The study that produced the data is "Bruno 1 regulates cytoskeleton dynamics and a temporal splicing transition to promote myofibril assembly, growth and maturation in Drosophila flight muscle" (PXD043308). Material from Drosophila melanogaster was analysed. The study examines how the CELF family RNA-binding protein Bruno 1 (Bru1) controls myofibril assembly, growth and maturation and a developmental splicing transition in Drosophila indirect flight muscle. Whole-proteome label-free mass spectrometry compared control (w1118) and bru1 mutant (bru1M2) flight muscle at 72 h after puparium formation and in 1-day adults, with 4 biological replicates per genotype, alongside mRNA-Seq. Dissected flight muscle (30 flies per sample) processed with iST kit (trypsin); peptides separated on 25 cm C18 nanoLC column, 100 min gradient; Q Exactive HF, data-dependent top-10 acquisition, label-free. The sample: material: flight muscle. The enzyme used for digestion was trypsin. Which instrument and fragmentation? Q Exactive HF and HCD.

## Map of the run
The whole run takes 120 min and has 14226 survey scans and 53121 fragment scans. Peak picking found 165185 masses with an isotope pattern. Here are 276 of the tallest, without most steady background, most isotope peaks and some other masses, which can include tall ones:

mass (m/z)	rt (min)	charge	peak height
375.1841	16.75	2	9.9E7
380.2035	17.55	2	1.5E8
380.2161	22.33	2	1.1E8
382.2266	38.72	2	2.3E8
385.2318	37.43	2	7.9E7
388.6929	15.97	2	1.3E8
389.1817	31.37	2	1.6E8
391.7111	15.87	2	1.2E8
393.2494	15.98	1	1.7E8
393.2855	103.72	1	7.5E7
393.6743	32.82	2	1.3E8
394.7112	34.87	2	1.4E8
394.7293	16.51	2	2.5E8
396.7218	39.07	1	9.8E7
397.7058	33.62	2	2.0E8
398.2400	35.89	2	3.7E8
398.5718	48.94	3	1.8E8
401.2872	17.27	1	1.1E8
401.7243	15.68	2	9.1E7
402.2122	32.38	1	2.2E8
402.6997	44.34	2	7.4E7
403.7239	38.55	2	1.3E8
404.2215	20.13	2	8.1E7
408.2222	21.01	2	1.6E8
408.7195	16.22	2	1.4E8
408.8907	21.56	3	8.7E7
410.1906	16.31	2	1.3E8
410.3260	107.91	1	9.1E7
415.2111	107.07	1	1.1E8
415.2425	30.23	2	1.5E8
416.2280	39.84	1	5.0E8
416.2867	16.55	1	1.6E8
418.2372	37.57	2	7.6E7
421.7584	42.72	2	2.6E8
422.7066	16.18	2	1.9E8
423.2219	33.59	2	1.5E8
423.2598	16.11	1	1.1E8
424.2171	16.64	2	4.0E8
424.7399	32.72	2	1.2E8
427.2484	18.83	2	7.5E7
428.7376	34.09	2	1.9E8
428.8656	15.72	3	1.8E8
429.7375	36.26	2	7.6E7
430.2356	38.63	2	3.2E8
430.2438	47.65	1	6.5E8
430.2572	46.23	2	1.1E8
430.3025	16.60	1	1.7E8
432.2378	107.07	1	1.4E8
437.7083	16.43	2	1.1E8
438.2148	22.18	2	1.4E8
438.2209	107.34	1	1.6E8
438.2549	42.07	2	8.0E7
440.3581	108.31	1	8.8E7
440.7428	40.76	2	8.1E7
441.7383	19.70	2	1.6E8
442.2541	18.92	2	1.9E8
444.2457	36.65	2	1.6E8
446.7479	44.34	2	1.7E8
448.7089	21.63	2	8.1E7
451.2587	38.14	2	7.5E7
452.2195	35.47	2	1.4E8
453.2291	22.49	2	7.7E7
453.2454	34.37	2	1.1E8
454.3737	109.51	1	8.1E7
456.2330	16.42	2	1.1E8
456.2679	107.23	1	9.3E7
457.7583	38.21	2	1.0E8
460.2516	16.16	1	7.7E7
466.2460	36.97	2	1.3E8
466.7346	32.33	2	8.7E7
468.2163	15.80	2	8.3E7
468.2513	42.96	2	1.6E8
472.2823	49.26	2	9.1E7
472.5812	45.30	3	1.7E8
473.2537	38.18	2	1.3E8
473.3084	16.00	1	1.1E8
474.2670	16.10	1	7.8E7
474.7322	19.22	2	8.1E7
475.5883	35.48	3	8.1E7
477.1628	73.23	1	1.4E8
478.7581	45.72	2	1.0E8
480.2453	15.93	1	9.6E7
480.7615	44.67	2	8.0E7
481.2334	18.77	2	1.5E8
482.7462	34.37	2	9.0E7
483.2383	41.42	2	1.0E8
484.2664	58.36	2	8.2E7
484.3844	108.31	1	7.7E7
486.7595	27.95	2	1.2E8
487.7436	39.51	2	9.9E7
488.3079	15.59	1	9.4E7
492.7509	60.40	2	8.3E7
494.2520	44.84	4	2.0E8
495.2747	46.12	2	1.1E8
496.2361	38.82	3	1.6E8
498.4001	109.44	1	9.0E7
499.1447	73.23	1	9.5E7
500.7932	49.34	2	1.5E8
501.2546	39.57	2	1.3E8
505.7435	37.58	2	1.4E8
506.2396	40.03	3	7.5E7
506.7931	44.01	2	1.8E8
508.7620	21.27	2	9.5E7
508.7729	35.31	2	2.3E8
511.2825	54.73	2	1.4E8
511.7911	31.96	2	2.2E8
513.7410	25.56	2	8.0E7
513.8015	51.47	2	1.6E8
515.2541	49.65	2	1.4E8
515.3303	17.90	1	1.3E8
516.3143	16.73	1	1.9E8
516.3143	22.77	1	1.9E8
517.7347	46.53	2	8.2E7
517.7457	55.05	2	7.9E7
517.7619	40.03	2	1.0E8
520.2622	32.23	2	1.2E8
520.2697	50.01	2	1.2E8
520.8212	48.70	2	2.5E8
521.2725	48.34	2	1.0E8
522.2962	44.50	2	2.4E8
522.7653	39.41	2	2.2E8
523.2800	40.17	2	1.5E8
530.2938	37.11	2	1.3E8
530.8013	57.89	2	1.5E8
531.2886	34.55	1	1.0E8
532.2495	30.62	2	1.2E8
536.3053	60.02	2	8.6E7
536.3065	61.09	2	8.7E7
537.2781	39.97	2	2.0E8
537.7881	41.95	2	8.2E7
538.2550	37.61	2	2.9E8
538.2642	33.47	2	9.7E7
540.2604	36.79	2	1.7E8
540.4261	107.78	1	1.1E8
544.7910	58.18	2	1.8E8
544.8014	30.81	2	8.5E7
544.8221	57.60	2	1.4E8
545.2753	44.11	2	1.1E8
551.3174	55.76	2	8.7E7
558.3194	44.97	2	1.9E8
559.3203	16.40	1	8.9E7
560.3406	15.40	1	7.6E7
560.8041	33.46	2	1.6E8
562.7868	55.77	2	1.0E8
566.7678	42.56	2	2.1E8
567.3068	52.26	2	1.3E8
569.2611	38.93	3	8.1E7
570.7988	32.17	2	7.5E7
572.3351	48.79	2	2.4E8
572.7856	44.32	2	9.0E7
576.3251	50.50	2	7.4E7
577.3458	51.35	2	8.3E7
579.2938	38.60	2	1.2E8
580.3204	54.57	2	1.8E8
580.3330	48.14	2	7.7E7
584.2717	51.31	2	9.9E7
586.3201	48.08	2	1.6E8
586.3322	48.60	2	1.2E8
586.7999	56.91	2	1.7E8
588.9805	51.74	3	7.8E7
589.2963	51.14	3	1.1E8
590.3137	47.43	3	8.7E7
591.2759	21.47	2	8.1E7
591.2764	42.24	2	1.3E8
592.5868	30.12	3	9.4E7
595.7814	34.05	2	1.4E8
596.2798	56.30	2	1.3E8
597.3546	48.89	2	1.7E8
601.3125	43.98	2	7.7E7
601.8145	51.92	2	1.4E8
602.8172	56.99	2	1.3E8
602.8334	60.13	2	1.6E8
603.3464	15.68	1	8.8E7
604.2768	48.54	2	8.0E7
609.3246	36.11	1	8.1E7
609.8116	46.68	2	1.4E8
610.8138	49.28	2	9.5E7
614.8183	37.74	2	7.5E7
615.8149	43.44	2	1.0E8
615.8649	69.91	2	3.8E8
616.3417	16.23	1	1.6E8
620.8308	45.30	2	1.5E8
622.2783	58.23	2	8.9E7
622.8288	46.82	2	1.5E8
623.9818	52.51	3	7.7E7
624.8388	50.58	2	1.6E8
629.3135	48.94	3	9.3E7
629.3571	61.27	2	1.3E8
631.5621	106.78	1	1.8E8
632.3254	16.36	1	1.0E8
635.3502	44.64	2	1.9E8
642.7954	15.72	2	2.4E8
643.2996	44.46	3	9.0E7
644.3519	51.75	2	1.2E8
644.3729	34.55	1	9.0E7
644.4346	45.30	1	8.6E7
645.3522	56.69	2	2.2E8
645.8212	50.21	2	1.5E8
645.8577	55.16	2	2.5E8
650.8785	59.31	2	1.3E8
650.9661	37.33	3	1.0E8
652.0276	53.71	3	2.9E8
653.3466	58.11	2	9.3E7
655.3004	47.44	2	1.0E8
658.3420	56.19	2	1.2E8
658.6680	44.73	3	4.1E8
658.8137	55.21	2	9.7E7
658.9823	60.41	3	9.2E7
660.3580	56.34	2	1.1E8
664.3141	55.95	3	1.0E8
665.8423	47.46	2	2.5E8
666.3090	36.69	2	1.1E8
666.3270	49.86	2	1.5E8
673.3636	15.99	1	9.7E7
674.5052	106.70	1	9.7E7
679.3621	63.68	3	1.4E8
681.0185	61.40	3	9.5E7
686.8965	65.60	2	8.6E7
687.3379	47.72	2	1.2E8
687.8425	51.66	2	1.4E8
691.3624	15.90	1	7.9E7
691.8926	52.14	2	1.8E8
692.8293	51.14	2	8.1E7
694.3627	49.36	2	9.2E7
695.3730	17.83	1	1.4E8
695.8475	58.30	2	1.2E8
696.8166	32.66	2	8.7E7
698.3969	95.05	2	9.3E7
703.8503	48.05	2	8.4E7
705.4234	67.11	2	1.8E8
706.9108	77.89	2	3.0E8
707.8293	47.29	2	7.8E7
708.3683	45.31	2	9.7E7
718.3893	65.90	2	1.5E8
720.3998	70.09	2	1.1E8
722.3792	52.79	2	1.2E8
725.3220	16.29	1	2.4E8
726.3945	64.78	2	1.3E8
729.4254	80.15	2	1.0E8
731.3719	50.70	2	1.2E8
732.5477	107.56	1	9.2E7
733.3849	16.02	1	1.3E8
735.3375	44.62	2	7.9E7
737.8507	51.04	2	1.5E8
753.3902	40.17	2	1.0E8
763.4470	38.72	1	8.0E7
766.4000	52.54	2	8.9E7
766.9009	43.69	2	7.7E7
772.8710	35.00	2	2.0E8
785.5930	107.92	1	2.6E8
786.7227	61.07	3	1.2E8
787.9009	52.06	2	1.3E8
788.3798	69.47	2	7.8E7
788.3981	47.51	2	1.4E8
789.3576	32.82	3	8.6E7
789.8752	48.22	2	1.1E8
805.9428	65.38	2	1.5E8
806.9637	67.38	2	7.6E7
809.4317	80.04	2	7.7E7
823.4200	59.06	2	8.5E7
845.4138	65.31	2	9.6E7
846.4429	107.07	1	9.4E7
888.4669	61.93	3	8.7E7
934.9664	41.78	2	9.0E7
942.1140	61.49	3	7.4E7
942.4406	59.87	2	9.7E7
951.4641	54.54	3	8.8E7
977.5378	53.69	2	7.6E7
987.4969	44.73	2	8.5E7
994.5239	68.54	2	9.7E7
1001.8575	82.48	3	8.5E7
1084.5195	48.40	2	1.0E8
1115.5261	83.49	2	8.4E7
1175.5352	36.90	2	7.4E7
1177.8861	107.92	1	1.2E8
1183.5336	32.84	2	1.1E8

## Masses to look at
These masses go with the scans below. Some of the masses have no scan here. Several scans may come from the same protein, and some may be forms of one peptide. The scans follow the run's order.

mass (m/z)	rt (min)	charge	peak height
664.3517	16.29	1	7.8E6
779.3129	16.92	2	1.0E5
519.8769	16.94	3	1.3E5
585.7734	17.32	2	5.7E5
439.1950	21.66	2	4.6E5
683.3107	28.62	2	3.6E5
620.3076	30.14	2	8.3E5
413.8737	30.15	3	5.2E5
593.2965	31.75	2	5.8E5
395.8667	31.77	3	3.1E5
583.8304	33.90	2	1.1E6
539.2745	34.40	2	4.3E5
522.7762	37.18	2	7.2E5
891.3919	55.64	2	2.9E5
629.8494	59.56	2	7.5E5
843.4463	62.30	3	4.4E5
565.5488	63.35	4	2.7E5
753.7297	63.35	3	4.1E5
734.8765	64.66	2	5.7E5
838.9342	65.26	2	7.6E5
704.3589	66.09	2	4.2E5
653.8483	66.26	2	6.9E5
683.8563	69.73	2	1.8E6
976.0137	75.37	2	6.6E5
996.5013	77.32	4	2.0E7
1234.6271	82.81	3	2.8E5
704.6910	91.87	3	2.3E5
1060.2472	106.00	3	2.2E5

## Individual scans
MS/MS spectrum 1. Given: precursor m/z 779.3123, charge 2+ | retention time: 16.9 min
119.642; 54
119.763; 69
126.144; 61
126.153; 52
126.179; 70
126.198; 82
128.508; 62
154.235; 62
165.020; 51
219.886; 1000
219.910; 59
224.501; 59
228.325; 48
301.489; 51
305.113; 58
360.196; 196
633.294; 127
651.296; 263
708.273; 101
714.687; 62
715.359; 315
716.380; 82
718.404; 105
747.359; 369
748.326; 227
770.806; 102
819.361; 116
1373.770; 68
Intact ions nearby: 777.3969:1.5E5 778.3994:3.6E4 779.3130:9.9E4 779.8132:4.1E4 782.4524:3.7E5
Assignment: AADDGGDHADGTDNAR
Chance of being right: 90%
Identified fragments: 360.196 y3, 633.294 y6, 708.273 y14 2+, 748.326 y7, 770.806 p-NH3 2+, 819.361 y8

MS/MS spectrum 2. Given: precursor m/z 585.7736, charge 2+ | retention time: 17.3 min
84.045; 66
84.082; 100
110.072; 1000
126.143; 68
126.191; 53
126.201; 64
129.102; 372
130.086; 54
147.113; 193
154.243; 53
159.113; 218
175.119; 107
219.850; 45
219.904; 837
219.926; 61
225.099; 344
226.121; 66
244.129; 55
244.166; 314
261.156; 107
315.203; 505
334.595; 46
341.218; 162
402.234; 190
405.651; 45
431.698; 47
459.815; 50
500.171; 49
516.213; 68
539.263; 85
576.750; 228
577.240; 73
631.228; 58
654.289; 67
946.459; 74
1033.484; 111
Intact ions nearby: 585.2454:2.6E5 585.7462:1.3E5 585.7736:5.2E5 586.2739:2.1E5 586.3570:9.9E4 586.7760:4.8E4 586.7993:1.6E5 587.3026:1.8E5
Assignment: HSAELDEQNK
Chance of being right: 80%
Identified fragments: 84.045 imm(E-H2O), 84.082 imm(K-NH3), 110.072 imm(H), 129.102 y1-H2O, 130.086 y1-NH3, 147.113 y1, 225.099 b2, 244.129 y2-NH3, 261.156 y2, 946.459 y8, 1033.484 y9

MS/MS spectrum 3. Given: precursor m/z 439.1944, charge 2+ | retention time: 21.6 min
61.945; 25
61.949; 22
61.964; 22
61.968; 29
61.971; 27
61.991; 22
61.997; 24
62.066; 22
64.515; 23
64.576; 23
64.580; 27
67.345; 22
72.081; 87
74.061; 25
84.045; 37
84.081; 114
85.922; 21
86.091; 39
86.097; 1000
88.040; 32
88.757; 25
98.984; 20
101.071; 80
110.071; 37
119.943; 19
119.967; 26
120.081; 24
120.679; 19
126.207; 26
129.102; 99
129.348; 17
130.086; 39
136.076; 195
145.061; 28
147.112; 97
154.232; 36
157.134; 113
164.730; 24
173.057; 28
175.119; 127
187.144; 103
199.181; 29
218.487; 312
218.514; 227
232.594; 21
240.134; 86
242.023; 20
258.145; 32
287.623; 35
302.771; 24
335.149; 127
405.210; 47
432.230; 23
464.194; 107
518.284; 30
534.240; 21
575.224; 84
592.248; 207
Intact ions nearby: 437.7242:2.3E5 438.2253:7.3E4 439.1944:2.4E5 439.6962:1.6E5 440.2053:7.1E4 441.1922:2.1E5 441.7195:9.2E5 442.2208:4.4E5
Assignment: DGIQEC[Carbamidomethyl]R
Chance of being right: 98%
Identified fragments: 84.045 imm(E-H2O), 86.097 imm(L/I), 88.040 a1, 101.071 imm(Q), 145.061 a2, 173.057 b2, 175.119 y1, 258.145 a3, 287.623 y4-H2O 2+, 335.149 y2, 464.194 y3, 575.224 y4-NH3, 592.248 y4

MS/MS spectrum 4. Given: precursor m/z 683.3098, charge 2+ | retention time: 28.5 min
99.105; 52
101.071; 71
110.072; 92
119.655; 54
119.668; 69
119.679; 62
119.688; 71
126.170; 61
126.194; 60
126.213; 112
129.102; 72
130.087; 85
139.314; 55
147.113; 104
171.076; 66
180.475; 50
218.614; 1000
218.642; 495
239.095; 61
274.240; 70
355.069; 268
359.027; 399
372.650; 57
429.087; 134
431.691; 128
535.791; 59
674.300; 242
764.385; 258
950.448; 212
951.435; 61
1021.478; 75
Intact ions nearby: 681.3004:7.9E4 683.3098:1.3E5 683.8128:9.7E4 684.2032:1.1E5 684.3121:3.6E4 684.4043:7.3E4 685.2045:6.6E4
Assignment: QSEAGESSGSDALK
Chance of being right: 90%
Identified fragments: 101.071 a1, 129.102 y1-H2O, 130.087 y1-NH3, 147.113 y1, 674.300 p-H2O 2+, 764.385 y8, 950.448 y10, 1021.478 y11

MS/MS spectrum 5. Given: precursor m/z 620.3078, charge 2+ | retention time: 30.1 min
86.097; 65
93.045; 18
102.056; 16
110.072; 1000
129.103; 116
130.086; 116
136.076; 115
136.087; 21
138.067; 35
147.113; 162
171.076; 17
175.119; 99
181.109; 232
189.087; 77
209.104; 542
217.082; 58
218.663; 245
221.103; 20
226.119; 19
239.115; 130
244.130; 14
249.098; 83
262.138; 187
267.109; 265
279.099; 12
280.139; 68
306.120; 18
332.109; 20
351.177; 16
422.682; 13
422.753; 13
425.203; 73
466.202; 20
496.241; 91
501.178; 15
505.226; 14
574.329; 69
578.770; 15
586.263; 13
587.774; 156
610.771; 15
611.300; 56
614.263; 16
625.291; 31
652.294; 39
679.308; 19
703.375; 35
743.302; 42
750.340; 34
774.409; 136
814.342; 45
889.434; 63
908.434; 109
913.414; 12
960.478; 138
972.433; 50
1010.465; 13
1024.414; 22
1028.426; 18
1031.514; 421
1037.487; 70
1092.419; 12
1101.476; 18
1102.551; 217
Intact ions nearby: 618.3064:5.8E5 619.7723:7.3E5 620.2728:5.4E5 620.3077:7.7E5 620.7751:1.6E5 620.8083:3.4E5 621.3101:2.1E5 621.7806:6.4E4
Assignment: HAAADAEAQSLR
Chance of being right: 99%
Identified fragments: 86.097 imm(L/I), 102.056 imm(E), 110.072 imm(H), 175.119 y1, 181.109 a2, 209.104 b2, 280.139 b3, 351.177 b4, 466.202 b5, 574.329 y5, 611.300 p-H2O 2+, 703.375 y6, 774.409 y7, 889.434 y8, 960.478 y9, 1031.514 y10, 1102.551 y11
Probably co-isolated: HESM[Oxidation]IEAYDK (2+), giving 147.113 y1, 262.138 y2, 267.109 b2, 425.203 y3, 496.241 y4, 501.178 b4, 614.263 b5, 743.302 b6, 814.342 b7, 972.433 y8, 1101.476 y9

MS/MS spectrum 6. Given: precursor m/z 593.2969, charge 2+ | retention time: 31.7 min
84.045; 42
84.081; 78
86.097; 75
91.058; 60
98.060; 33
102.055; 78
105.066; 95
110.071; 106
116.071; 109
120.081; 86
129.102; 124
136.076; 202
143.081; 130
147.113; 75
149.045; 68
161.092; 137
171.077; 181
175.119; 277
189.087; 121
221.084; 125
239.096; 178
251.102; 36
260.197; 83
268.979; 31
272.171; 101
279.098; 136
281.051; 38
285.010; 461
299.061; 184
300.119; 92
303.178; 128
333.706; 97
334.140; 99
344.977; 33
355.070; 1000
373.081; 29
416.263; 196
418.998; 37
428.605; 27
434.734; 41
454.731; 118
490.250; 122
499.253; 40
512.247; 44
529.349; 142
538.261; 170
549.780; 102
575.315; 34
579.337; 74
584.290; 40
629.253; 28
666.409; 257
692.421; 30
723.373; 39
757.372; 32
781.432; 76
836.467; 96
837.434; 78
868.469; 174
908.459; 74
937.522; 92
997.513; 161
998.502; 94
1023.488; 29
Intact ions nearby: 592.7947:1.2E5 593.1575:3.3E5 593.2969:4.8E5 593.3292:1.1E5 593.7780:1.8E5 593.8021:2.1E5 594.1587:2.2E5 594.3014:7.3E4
Assignment: STESDHLIQR
Chance of being right: 99%
Identified fragments: 84.045 imm(E-H2O), 86.097 imm(L/I), 102.055 imm(E), 110.071 imm(H), 161.092 a2, 171.077 b2-H2O, 175.119 y1, 189.087 b2, 300.119 b3-H2O, 303.178 y2, 333.706 y5 2+, 416.263 y3, 434.734 y7 2+, 490.250 y8-H2O 2+, 499.253 y8 2+, 529.349 y4, 549.780 y9 2+, 584.290 p-H2O 2+, 666.409 y5, 781.432 y6, 868.469 y7, 997.513 y8

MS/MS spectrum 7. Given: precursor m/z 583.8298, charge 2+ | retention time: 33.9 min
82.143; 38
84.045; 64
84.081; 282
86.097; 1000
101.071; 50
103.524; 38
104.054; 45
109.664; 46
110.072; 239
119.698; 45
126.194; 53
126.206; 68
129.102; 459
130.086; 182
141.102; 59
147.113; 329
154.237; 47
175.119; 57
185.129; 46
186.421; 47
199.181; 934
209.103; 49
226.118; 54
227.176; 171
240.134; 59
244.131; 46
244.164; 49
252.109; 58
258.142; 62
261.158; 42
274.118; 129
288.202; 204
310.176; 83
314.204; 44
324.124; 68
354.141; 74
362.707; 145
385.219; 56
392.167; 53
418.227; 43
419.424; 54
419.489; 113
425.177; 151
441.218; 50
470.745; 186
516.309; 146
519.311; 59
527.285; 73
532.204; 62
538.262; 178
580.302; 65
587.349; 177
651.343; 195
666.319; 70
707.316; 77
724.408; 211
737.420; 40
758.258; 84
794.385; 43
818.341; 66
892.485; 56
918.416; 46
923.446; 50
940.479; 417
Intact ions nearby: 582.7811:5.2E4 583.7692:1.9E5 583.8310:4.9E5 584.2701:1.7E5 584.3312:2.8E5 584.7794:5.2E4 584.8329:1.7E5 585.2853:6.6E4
Assignment: LISEHAIQQK
Chance of being right: 99%
Identified fragments: 84.045 imm(E-H2O), 84.081 imm(K-NH3), 86.097 imm(L/I), 101.071 imm(Q), 110.072 imm(H), 129.102 y1-H2O, 130.086 y1-NH3, 147.113 y1, 185.129 AI internal, 199.181 a2, 209.103 HA internal, 227.176 b2, 258.142 y2-NH3, 314.204 b3, 354.141 SEH internal, 362.707 y6 2+, 385.219 y3-H2O, 418.227 y7-H2O 2+, 425.177 SEHA internal, 470.745 y8 2+, 516.309 y4, 527.285 y9 2+, 580.302 b5, 587.349 y5, 651.343 b6, 724.408 y6, 892.485 b8, 923.446 y8-NH3, 940.479 y8

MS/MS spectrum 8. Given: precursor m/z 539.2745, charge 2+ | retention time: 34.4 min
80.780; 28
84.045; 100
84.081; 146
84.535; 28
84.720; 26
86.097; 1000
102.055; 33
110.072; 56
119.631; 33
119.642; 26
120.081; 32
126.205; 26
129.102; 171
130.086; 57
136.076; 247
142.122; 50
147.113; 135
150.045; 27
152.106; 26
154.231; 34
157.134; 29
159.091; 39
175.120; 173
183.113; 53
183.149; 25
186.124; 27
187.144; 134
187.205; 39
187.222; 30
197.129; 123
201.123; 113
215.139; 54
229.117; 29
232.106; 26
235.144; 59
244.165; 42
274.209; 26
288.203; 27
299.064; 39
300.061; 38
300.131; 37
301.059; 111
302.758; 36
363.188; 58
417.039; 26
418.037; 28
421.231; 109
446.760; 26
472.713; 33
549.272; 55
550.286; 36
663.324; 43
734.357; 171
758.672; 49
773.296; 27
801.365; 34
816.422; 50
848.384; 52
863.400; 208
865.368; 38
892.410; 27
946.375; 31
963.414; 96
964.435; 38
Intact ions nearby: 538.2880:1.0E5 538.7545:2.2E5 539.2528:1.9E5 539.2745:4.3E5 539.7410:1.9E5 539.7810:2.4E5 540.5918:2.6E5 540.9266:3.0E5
Assignment: LTEANC[Carbamidomethyl]TIR
Chance of being right: 99%
Identified fragments: 84.045 imm(E-H2O), 86.097 imm(L/I), 102.055 imm(E), 175.120 y1, 187.144 a2, 197.129 b2-H2O, 215.139 b2, 288.203 y2, 549.272 y4, 663.324 y5, 734.357 y6, 863.400 y7, 964.435 y8

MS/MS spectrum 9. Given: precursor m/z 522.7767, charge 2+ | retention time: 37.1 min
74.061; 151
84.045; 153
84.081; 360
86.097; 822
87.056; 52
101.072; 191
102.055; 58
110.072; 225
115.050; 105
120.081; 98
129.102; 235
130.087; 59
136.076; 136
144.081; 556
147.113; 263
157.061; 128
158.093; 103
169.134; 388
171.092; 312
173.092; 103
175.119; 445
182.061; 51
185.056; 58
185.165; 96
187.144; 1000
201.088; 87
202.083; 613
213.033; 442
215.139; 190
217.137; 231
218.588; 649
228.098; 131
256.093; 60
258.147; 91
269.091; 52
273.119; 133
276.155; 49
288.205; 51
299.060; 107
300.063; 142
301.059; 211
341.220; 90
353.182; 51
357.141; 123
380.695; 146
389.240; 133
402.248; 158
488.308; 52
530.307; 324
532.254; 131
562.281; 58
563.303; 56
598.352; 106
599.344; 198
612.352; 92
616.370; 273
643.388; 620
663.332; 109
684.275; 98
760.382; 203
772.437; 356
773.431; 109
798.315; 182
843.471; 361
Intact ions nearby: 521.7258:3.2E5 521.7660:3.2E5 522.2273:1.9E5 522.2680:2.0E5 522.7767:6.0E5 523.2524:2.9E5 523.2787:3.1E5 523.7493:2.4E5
Assignment: SNAELQNIR
Chance of being right: 99%
Identified fragments: 84.045 imm(E-H2O), 86.097 imm(L/I), 87.056 imm(N), 101.072 imm(Q), 102.055 imm(E), 158.093 y1-NH3, 175.119 y1, 185.056 b2-NH3, 202.083 b2, 256.093 b3-NH3, 273.119 b3, 288.205 y2, 402.248 y3, 530.307 y4, 643.388 y5, 772.437 y6, 843.471 y7

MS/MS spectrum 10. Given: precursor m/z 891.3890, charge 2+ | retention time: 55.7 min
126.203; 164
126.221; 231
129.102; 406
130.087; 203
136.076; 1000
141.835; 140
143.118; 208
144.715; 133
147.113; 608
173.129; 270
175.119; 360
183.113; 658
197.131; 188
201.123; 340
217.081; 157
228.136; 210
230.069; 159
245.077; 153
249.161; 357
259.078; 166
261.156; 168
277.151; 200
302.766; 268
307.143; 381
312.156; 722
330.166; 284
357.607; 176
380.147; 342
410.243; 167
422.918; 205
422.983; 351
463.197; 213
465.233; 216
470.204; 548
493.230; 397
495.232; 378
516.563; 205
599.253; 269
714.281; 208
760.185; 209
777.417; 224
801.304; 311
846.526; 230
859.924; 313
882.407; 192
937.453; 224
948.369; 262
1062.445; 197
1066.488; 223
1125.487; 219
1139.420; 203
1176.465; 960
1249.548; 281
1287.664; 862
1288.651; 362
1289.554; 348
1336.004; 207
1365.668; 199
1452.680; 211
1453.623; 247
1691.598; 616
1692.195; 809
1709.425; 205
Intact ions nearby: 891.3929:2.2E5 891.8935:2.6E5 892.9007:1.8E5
Assignment: LSEYINNFSDEYC[Carbamidomethyl]K
Chance of being right: 99%
Identified fragments: 129.102 y1-H2O, 130.087 y1-NH3, 136.076 imm(Y), 147.113 y1, 173.129 a2, 183.113 b2-H2O, 201.123 b2, 307.143 y2, 312.156 b3-H2O, 330.166 b3, 380.147 SEY internal, 463.197 NNFS internal, 465.233 a4, 470.204 y3, 493.230 b4, 599.253 y4, 714.281 y5, 801.304 y6, 948.369 y7, 1176.465 y9, 1289.554 y10

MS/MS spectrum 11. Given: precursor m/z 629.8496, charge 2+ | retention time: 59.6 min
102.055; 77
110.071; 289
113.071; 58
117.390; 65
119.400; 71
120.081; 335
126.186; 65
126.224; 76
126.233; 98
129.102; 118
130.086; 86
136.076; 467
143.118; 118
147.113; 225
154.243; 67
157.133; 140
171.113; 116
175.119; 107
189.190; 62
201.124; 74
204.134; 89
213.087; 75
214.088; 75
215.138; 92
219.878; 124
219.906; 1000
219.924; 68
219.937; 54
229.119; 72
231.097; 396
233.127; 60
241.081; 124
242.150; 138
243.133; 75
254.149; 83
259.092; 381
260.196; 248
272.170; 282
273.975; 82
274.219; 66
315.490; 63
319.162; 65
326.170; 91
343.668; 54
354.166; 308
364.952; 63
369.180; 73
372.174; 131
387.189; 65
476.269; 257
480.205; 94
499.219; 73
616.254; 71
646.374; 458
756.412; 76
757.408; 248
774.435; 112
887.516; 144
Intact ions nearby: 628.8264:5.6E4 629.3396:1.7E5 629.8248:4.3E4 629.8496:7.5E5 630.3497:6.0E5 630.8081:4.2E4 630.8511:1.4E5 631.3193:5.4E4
Assignment: EELLQGISEIK
Chance of being right: 99%
Identified fragments: 102.055 a1, 129.102 y1-H2O, 130.086 y1-NH3, 147.113 y1, 231.097 a2, 241.081 b2-H2O, 259.092 b2, 260.196 y2, 354.166 b3-H2O, 372.174 b3, 476.269 y4, 646.374 y6, 757.408 y7-NH3, 774.435 y7, 887.516 y8

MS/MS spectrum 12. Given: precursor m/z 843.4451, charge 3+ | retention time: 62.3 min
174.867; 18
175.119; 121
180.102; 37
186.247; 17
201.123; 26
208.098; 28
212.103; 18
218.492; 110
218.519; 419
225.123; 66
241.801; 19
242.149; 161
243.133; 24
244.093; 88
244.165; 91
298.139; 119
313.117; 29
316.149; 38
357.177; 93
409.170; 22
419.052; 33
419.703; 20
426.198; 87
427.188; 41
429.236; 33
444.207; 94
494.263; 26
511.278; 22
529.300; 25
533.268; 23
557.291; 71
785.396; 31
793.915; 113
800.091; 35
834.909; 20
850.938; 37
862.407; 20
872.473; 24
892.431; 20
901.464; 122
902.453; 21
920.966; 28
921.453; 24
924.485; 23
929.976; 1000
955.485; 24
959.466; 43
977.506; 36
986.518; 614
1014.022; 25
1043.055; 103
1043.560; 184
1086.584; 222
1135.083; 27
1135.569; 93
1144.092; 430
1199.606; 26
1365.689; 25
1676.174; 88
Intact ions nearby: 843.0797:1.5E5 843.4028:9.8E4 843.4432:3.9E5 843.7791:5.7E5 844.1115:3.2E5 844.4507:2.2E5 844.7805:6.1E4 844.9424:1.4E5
Assignment: LQDSLIGTNPGLGFRPLSEQTER
Chance of being right: 99%
Identified fragments: 175.119 y1, 201.123 SL internal, 212.103 NP internal, 225.123 b2-NH3, 242.149 b2, 244.093 QD internal, 298.139 DSL-H2O internal, 316.149 DSL internal, 357.177 b3, 426.198 b4-H2O, 427.188 b4-NH3, 429.236 DSLI internal, 444.207 b4, 529.300 a5, 533.268 y4, 557.291 b5, 785.396 y14-NH3 2+, 793.915 y14 2+, 850.938 y15 2+, 901.464 y16 2+, 920.966 y17-H2O 2+, 921.453 y17-NH3 2+, 924.485 b9-H2O, 929.976 y17 2+, 959.466 y8, 977.506 y18-H2O 2+, 986.518 y18 2+, 1043.055 y19 2+, 1043.560 y19 2+ isotope, 1086.584 y20 2+, 1135.083 y21-H2O 2+, 1135.569 y21-NH3 2+, 1144.092 y21 2+, 1199.606 y22-NH3 2+

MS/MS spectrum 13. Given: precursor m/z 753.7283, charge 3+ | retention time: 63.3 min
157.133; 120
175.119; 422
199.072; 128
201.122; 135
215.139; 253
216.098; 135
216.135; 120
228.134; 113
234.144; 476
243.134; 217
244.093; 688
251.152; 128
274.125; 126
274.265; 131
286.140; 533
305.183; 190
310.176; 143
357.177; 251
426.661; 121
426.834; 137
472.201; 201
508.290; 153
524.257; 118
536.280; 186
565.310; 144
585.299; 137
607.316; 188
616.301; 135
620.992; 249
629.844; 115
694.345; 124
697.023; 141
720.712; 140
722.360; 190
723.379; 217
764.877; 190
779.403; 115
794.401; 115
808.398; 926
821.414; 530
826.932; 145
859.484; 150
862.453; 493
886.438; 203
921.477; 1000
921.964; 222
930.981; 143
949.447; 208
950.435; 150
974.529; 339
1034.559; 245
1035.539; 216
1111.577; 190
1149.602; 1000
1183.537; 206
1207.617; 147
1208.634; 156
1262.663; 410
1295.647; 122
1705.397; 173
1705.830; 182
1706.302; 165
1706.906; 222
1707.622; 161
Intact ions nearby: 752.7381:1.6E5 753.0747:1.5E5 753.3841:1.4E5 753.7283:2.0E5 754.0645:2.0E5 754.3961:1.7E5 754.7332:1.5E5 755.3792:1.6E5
Assignment: VADLHALNSNLHDQIEALASK
Chance of being right: 99%
Identified fragments: 201.122 y4-NH3 2+, 216.135 y2-H2O, 234.144 y2, 286.140 b3, 305.183 y3, 357.177 DQI internal, 508.290 a5, 536.280 b5, 607.316 b6, 697.023 y19 3+, 764.877 b14 2+, 821.414 b15 2+, 826.932 y15 2+, 859.484 y8, 862.453 y16 2+, 921.477 b9, 921.964 y17-H2O 2+, 930.981 y17 2+, 974.529 y9, 1035.539 b10, 1111.577 y10, 1207.617 y11-NH3

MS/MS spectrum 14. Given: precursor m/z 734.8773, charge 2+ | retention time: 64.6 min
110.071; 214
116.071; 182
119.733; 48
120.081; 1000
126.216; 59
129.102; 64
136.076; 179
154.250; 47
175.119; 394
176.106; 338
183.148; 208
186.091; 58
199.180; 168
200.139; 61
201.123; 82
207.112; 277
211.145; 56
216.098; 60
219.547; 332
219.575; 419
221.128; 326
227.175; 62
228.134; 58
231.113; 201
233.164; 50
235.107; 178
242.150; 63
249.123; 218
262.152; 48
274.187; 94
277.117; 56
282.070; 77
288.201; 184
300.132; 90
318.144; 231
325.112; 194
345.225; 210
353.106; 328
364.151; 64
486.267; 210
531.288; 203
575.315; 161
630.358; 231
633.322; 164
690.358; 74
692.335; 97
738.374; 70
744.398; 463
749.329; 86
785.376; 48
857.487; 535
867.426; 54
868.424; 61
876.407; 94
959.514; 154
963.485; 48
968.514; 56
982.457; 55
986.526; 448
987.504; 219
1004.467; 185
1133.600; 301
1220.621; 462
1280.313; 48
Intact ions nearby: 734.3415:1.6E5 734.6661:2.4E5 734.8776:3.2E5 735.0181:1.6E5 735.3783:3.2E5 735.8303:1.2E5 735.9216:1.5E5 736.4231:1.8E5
Assignment: FTSFELNVNELR
Chance of being right: 99%
Identified fragments: 120.081 imm(F), 175.119 y1, 200.139 LN-CO internal, 207.112 SF-CO internal, 221.128 a2, 228.134 LN internal, 231.113 b2-H2O, 235.107 SF internal, 249.123 b2, 277.117 FE internal, 288.201 y2, 318.144 b3-H2O, 364.151 SFE internal, 531.288 y4, 630.358 y5, 744.398 y6, 857.487 y7, 968.514 y8-H2O, 986.526 y8, 1133.600 y9, 1220.621 y10

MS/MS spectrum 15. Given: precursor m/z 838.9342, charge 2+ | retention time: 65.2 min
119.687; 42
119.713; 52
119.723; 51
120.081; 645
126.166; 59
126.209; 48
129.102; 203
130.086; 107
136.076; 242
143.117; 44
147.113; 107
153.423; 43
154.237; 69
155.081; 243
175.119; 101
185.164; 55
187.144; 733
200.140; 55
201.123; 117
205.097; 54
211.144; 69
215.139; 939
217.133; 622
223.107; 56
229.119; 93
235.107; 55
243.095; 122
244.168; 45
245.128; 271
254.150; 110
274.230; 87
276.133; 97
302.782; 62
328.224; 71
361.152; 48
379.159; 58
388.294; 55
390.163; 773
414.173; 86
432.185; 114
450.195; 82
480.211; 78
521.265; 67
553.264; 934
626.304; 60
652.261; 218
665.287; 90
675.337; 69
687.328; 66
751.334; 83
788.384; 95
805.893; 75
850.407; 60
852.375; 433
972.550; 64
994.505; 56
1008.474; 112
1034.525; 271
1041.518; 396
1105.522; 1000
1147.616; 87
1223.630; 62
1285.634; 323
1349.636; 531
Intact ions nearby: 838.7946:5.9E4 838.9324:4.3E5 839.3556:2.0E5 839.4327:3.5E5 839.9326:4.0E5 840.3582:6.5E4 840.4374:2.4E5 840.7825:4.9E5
Assignment: TLLPFPGVTVGDM[Oxidation]GEK
Chance of being right: 99%
Identified fragments: 120.081 imm(F), 129.102 y1-H2O, 130.086 y1-NH3, 147.113 y1, 155.081 PG internal, 187.144 a2, 201.123 VT internal, 211.144 LP internal, 215.139 b2, 217.133 PF-CO internal, 245.128 PF internal, 254.150 PGV internal, 328.224 b3, 480.211 y4, 521.265 y11-CH4SO 2+, 553.264 y11 2+, 652.261 y6, 687.328 y7-CH4SO, 751.334 y7, 852.375 y8, 1008.474 y10, 1041.518 y11-CH4SO, 1105.522 y11, 1285.634 y13-CH4SO, 1349.636 y13

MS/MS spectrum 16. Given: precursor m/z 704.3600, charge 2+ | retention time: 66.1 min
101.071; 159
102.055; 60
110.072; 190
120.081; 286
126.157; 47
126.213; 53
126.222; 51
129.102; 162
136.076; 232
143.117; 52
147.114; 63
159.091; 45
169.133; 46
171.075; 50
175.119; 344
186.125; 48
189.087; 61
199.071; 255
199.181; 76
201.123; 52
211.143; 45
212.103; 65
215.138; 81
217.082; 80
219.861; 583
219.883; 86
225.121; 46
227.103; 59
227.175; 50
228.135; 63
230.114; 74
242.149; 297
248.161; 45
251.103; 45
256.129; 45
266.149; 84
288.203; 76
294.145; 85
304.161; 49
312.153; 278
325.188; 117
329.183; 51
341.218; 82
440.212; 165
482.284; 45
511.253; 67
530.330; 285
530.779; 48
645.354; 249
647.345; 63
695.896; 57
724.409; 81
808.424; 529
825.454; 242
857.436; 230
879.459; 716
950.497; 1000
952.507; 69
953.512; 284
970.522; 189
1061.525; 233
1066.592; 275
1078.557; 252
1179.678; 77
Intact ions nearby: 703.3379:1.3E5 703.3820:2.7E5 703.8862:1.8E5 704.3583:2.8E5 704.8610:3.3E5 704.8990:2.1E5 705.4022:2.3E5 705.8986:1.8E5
Assignment: ESLQAAYDELLR
Chance of being right: 99%
Identified fragments: 101.071 imm(Q), 102.055 a1, 136.076 imm(Y), 175.119 y1, 189.087 a2, 199.071 b2-H2O, 199.181 LL-CO internal, 201.123 SL internal, 217.082 b2, 227.175 LL internal, 242.149 LQ internal, 288.203 y2, 312.153 b3-H2O, 329.183 SLQ internal, 440.212 b4-H2O, 511.253 b5-H2O, 530.330 y4, 530.779 y9-H2O 2+, 645.354 y5, 808.424 y6, 879.459 y7, 950.497 y8, 1061.525 y9-NH3, 1078.557 y9

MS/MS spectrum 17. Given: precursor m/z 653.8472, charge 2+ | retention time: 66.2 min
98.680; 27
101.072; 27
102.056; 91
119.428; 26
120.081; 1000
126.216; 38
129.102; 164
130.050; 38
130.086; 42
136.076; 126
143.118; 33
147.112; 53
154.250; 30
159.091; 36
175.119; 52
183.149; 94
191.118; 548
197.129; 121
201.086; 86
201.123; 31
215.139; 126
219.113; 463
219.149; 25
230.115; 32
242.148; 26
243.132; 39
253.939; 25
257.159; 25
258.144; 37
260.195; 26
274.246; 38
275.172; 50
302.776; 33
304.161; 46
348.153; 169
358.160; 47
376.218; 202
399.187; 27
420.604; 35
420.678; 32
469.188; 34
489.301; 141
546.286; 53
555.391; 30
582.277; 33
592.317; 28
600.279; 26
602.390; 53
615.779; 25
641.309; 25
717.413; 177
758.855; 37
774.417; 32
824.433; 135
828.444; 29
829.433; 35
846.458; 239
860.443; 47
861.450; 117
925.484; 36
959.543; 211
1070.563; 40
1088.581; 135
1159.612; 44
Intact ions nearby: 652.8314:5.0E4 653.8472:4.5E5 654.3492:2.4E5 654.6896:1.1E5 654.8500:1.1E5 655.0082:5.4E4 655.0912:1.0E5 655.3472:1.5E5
Assignment: FAELEDLLTQK
Chance of being right: 99%
Identified fragments: 101.072 imm(Q), 102.056 imm(E), 120.081 imm(F), 129.102 y1-H2O, 130.086 y1-NH3, 147.112 y1, 191.118 a2, 197.129 LT-H2O internal, 201.086 AE internal, 215.139 LT internal, 219.113 b2, 230.115 TQ internal, 243.132 EL internal, 257.159 y2-H2O, 258.144 y2-NH3, 275.172 y2, 348.153 b3, 358.160 LED internal, 376.218 y3, 489.301 y4, 602.390 y5, 717.413 y6, 828.444 y7-H2O, 829.433 y7-NH3, 846.458 y7, 959.543 y8, 1070.563 y9-H2O, 1088.581 y9, 1159.612 y10

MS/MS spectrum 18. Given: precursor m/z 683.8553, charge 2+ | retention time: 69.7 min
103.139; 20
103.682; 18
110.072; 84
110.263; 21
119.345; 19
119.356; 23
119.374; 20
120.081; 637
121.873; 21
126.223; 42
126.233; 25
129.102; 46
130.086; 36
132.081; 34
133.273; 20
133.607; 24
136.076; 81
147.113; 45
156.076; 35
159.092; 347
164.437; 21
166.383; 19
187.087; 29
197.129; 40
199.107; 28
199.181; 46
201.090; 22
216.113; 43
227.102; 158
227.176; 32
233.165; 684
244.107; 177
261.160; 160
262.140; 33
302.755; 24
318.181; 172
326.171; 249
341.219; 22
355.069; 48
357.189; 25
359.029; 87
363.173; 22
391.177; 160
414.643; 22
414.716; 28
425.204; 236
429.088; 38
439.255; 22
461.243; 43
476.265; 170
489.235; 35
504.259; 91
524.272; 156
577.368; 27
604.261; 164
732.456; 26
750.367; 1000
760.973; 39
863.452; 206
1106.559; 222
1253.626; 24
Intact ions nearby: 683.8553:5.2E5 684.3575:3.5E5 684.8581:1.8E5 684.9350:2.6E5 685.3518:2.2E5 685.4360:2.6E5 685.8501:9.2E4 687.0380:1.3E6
Assignment: IFGWIPEVYDK
Chance of being right: 99%
Identified fragments: 120.081 imm(F), 129.102 y1-H2O, 130.086 y1-NH3, 136.076 imm(Y), 147.113 y1, 159.092 imm(W), 199.107 PE-CO internal, 216.113 GW-CO internal, 227.102 PE internal, 233.165 a2, 244.107 GW internal, 261.160 b2, 262.140 y2, 318.181 b3, 326.171 PEV internal, 391.177 FGW internal, 425.204 y3, 439.255 IPEV internal, 476.265 a4, 489.235 PEVY internal, 504.259 b4, 524.272 y4, 604.261 PEVYD internal, 750.367 y6, 863.452 y7, 1106.559 y9, 1253.626 y10

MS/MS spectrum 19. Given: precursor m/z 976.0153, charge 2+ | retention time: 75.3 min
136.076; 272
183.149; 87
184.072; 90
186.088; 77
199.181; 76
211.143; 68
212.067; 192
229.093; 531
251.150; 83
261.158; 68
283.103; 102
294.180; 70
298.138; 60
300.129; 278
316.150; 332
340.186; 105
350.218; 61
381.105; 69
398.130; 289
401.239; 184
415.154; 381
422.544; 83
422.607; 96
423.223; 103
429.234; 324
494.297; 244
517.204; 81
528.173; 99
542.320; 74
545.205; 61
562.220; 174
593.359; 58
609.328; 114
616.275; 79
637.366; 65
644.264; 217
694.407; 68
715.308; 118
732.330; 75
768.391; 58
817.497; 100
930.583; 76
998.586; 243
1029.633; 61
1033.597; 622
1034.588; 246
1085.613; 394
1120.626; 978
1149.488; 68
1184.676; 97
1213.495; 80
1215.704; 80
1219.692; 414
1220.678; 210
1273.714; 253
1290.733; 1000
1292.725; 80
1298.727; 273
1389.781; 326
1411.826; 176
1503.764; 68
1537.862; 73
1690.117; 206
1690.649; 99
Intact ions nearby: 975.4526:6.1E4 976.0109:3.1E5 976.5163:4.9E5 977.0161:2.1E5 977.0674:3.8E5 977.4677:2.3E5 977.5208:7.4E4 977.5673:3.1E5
Assignment: NNADFVAVSPLETVSFLK
Chance of being right: 99%
Identified fragments: 183.149 PL-CO internal, 186.088 NA internal, 211.143 PL internal, 212.067 b2-NH3, 229.093 b2, 261.158 FL internal, 283.103 b3-NH3, 300.129 b3, 340.186 PLE internal, 398.130 b4-NH3, 415.154 b4, 494.297 y4, 545.205 b5-NH3, 562.220 b5, 593.359 y5, 637.366 y12-NH3 2+, 644.264 b6-NH3, 694.407 y6, 715.308 b7-NH3, 732.330 b7, 1033.597 y9, 1120.626 y10, 1219.692 y11, 1273.714 y12-NH3, 1290.733 y12, 1389.781 y13

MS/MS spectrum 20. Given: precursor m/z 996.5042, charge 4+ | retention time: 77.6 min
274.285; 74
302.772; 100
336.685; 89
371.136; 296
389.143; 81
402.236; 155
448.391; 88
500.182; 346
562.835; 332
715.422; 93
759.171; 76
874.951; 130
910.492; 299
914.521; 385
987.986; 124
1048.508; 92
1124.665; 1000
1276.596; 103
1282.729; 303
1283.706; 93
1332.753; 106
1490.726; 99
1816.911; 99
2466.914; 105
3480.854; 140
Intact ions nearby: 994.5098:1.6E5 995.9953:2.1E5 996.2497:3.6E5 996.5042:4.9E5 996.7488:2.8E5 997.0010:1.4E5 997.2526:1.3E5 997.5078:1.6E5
Assignment: unknown

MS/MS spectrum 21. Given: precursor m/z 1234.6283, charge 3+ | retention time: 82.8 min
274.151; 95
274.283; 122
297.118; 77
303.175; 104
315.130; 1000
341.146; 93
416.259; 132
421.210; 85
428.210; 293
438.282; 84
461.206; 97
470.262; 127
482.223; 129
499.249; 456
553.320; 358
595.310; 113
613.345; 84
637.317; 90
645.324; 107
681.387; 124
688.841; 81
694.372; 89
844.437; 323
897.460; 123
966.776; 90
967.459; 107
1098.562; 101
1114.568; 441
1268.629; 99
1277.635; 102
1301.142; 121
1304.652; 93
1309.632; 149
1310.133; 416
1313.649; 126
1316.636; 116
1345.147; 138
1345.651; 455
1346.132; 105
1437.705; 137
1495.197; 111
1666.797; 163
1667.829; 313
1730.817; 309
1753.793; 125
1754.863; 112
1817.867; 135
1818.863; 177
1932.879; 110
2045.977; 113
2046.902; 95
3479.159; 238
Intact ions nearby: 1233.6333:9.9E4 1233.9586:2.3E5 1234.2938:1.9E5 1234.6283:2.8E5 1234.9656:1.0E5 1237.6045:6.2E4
Assignment: NEAIALVDAIAPTDFILN[Deamidated]SPLGM[Oxidation]SDGNVYQHLQR isolated at M+2
Chance of being right: 80%
Other contenders: NEAIALVDAIAPTDFILNSPLGM[Oxidation]SDGNVYQHLQR isolated at M+3 (prob. 10%)
Identified fragments (top candidate): 297.118 b3-H2O, 303.175 y2, 315.130 b3, 416.259 y3, 428.210 b4, 482.223 b5-NH3, 499.249 b5, 553.320 y4, 595.310 b6-NH3, 681.387 y5, 694.372 b7-NH3, 844.437 y6, 897.460 b9, 1114.568 y9, 1301.142 y23-H2O 2+, 1310.133 y23 2+, 1313.649 y24-CH4SO 2+, 1316.636 y11, 1345.651 y24 2+, 1437.705 y26 2+, 1495.197 y27 2+, 1730.817 y15, 1754.863 b33-NH3 2+, 1817.867 y16, 1818.863 y16 isotope, 1932.879 y17, 2045.977 y18

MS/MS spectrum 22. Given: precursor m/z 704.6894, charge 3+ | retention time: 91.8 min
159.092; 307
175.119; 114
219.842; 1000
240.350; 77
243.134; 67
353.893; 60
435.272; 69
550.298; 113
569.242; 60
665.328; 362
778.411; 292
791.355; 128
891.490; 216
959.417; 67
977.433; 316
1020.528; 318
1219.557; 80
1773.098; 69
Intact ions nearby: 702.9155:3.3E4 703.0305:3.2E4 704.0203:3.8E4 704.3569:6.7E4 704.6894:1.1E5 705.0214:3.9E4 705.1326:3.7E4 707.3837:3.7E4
Assignment: KPAESDYWIELIDDFLR isolated at M+2
Chance of being right: 99%
Identified fragments: 159.092 imm(W), 175.119 y1, 243.134 IE internal, 435.272 y3, 550.298 y4, 665.328 y5, 778.411 y6, 791.355 b7, 891.490 y7, 959.417 b8-H2O, 977.433 b8, 1020.528 y8, 1219.557 b10

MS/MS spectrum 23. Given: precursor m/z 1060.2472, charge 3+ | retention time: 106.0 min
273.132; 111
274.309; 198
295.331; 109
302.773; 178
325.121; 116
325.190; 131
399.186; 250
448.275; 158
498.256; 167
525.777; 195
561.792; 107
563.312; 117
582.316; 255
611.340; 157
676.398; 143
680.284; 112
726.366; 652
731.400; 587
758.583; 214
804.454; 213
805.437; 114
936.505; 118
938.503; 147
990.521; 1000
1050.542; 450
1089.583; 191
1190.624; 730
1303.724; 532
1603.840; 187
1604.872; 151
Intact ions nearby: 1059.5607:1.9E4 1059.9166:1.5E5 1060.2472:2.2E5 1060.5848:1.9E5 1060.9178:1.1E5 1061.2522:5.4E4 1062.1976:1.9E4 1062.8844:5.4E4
Assignment: TPAEVLDPLNLLNALNWLTVWQLDTTVK isolated at M+1
Chance of being right: 98%
Identified fragments: 399.186 b4, 448.275 y4, 498.256 b5, 563.312 y5, 611.340 b6, 676.398 y6, 726.366 b7, 804.454 y7, 936.505 b9, 990.521 y8, 1050.542 b10, 1089.583 y9, 1190.624 y10, 1303.724 y11, 1603.840 y13

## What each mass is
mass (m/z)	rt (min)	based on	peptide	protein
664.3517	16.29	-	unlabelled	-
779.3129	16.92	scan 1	AADDGGDHADGTDNAR	Mgtor
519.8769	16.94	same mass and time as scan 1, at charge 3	AADDGGDHADGTDNAR	Mgtor
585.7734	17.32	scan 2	HSAELDEQNK (uncertain)	Mgtor, if the peptide is right
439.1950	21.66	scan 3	DGIQEC[Carbamidomethyl]R	Acox3
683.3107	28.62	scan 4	QSEAGESSGSDALK	Mgtor
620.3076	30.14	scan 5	HAAADAEAQSLR	Mgtor
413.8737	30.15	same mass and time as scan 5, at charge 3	HAAADAEAQSLR	Mgtor
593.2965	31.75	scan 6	STESDHLIQR	Mgtor
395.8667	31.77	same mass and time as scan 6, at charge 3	STESDHLIQR	Mgtor
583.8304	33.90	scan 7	LISEHAIQQK	Mgtor
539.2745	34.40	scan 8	LTEANC[Carbamidomethyl]TIR	Mgtor
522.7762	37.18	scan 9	SNAELQNIR	Mgtor
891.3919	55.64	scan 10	LSEYINNFSDEYC[Carbamidomethyl]K	Mgtor
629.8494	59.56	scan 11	EELLQGISEIK	Mgtor
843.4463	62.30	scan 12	LQDSLIGTNPGLGFRPLSEQTER	nrv1
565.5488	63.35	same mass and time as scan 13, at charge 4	VADLHALNSNLHDQIEALASK	Mgtor
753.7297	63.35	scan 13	VADLHALNSNLHDQIEALASK	Mgtor
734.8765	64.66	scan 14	FTSFELNVNELR	Mgtor
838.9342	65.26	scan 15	TLLPFPGVTVGDM[Oxidation]GEK	Acox3
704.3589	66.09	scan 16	ESLQAAYDELLR	Mgtor
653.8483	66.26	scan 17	FAELEDLLTQK	Mgtor
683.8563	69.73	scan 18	IFGWIPEVYDK	nrv1
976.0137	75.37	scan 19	NNADFVAVSPLETVSFLK	Acox3
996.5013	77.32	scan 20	unlabelled	-
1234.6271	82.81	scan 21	NEAIALVDAIAPTDFILN[Deamidated]SPLGM[Oxidation]SDGNVYQHLQR isolated at M+2 (uncertain)	Acox3
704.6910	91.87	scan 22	KPAESDYWIELIDDFLR isolated at M+2	nrv1
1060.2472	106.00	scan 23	TPAEVLDPLNLLNALNWLTVWQLDTTVK isolated at M+1	Acox3

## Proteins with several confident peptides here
- Scans 1, 4, 5, 6, 7, 8, 9, 10, 11, 13, 14, 16 and 17: 13 peptides of Nucleoprotein TPR (Mgtor, A1Z8P9). These scans cover residues 29-42, 71-82, 200-208, 287-307, 582-592, 772-783, 1046-1054, 1110-1121, 1141-1161, 1232-1241 and 2152-2181 of its 2346 residues. Scan 2 may belong here too.
- Scans 3, 15, 19, 21 and 23: 5 peptides of Acyl-coenzyme A oxidase (Acox3, B7Z028). These scans cover residues 266-281, 446-452, 500-517, 531-558 and 662-695 of its 724 residues.
- Scans 12, 18 and 22: 3 peptides of Sodium/potassium-transporting ATPase subunit beta-1 (nrv1, Q24046). These scans cover residues 82-104, 114-130 and 187-197 of its 309 residues.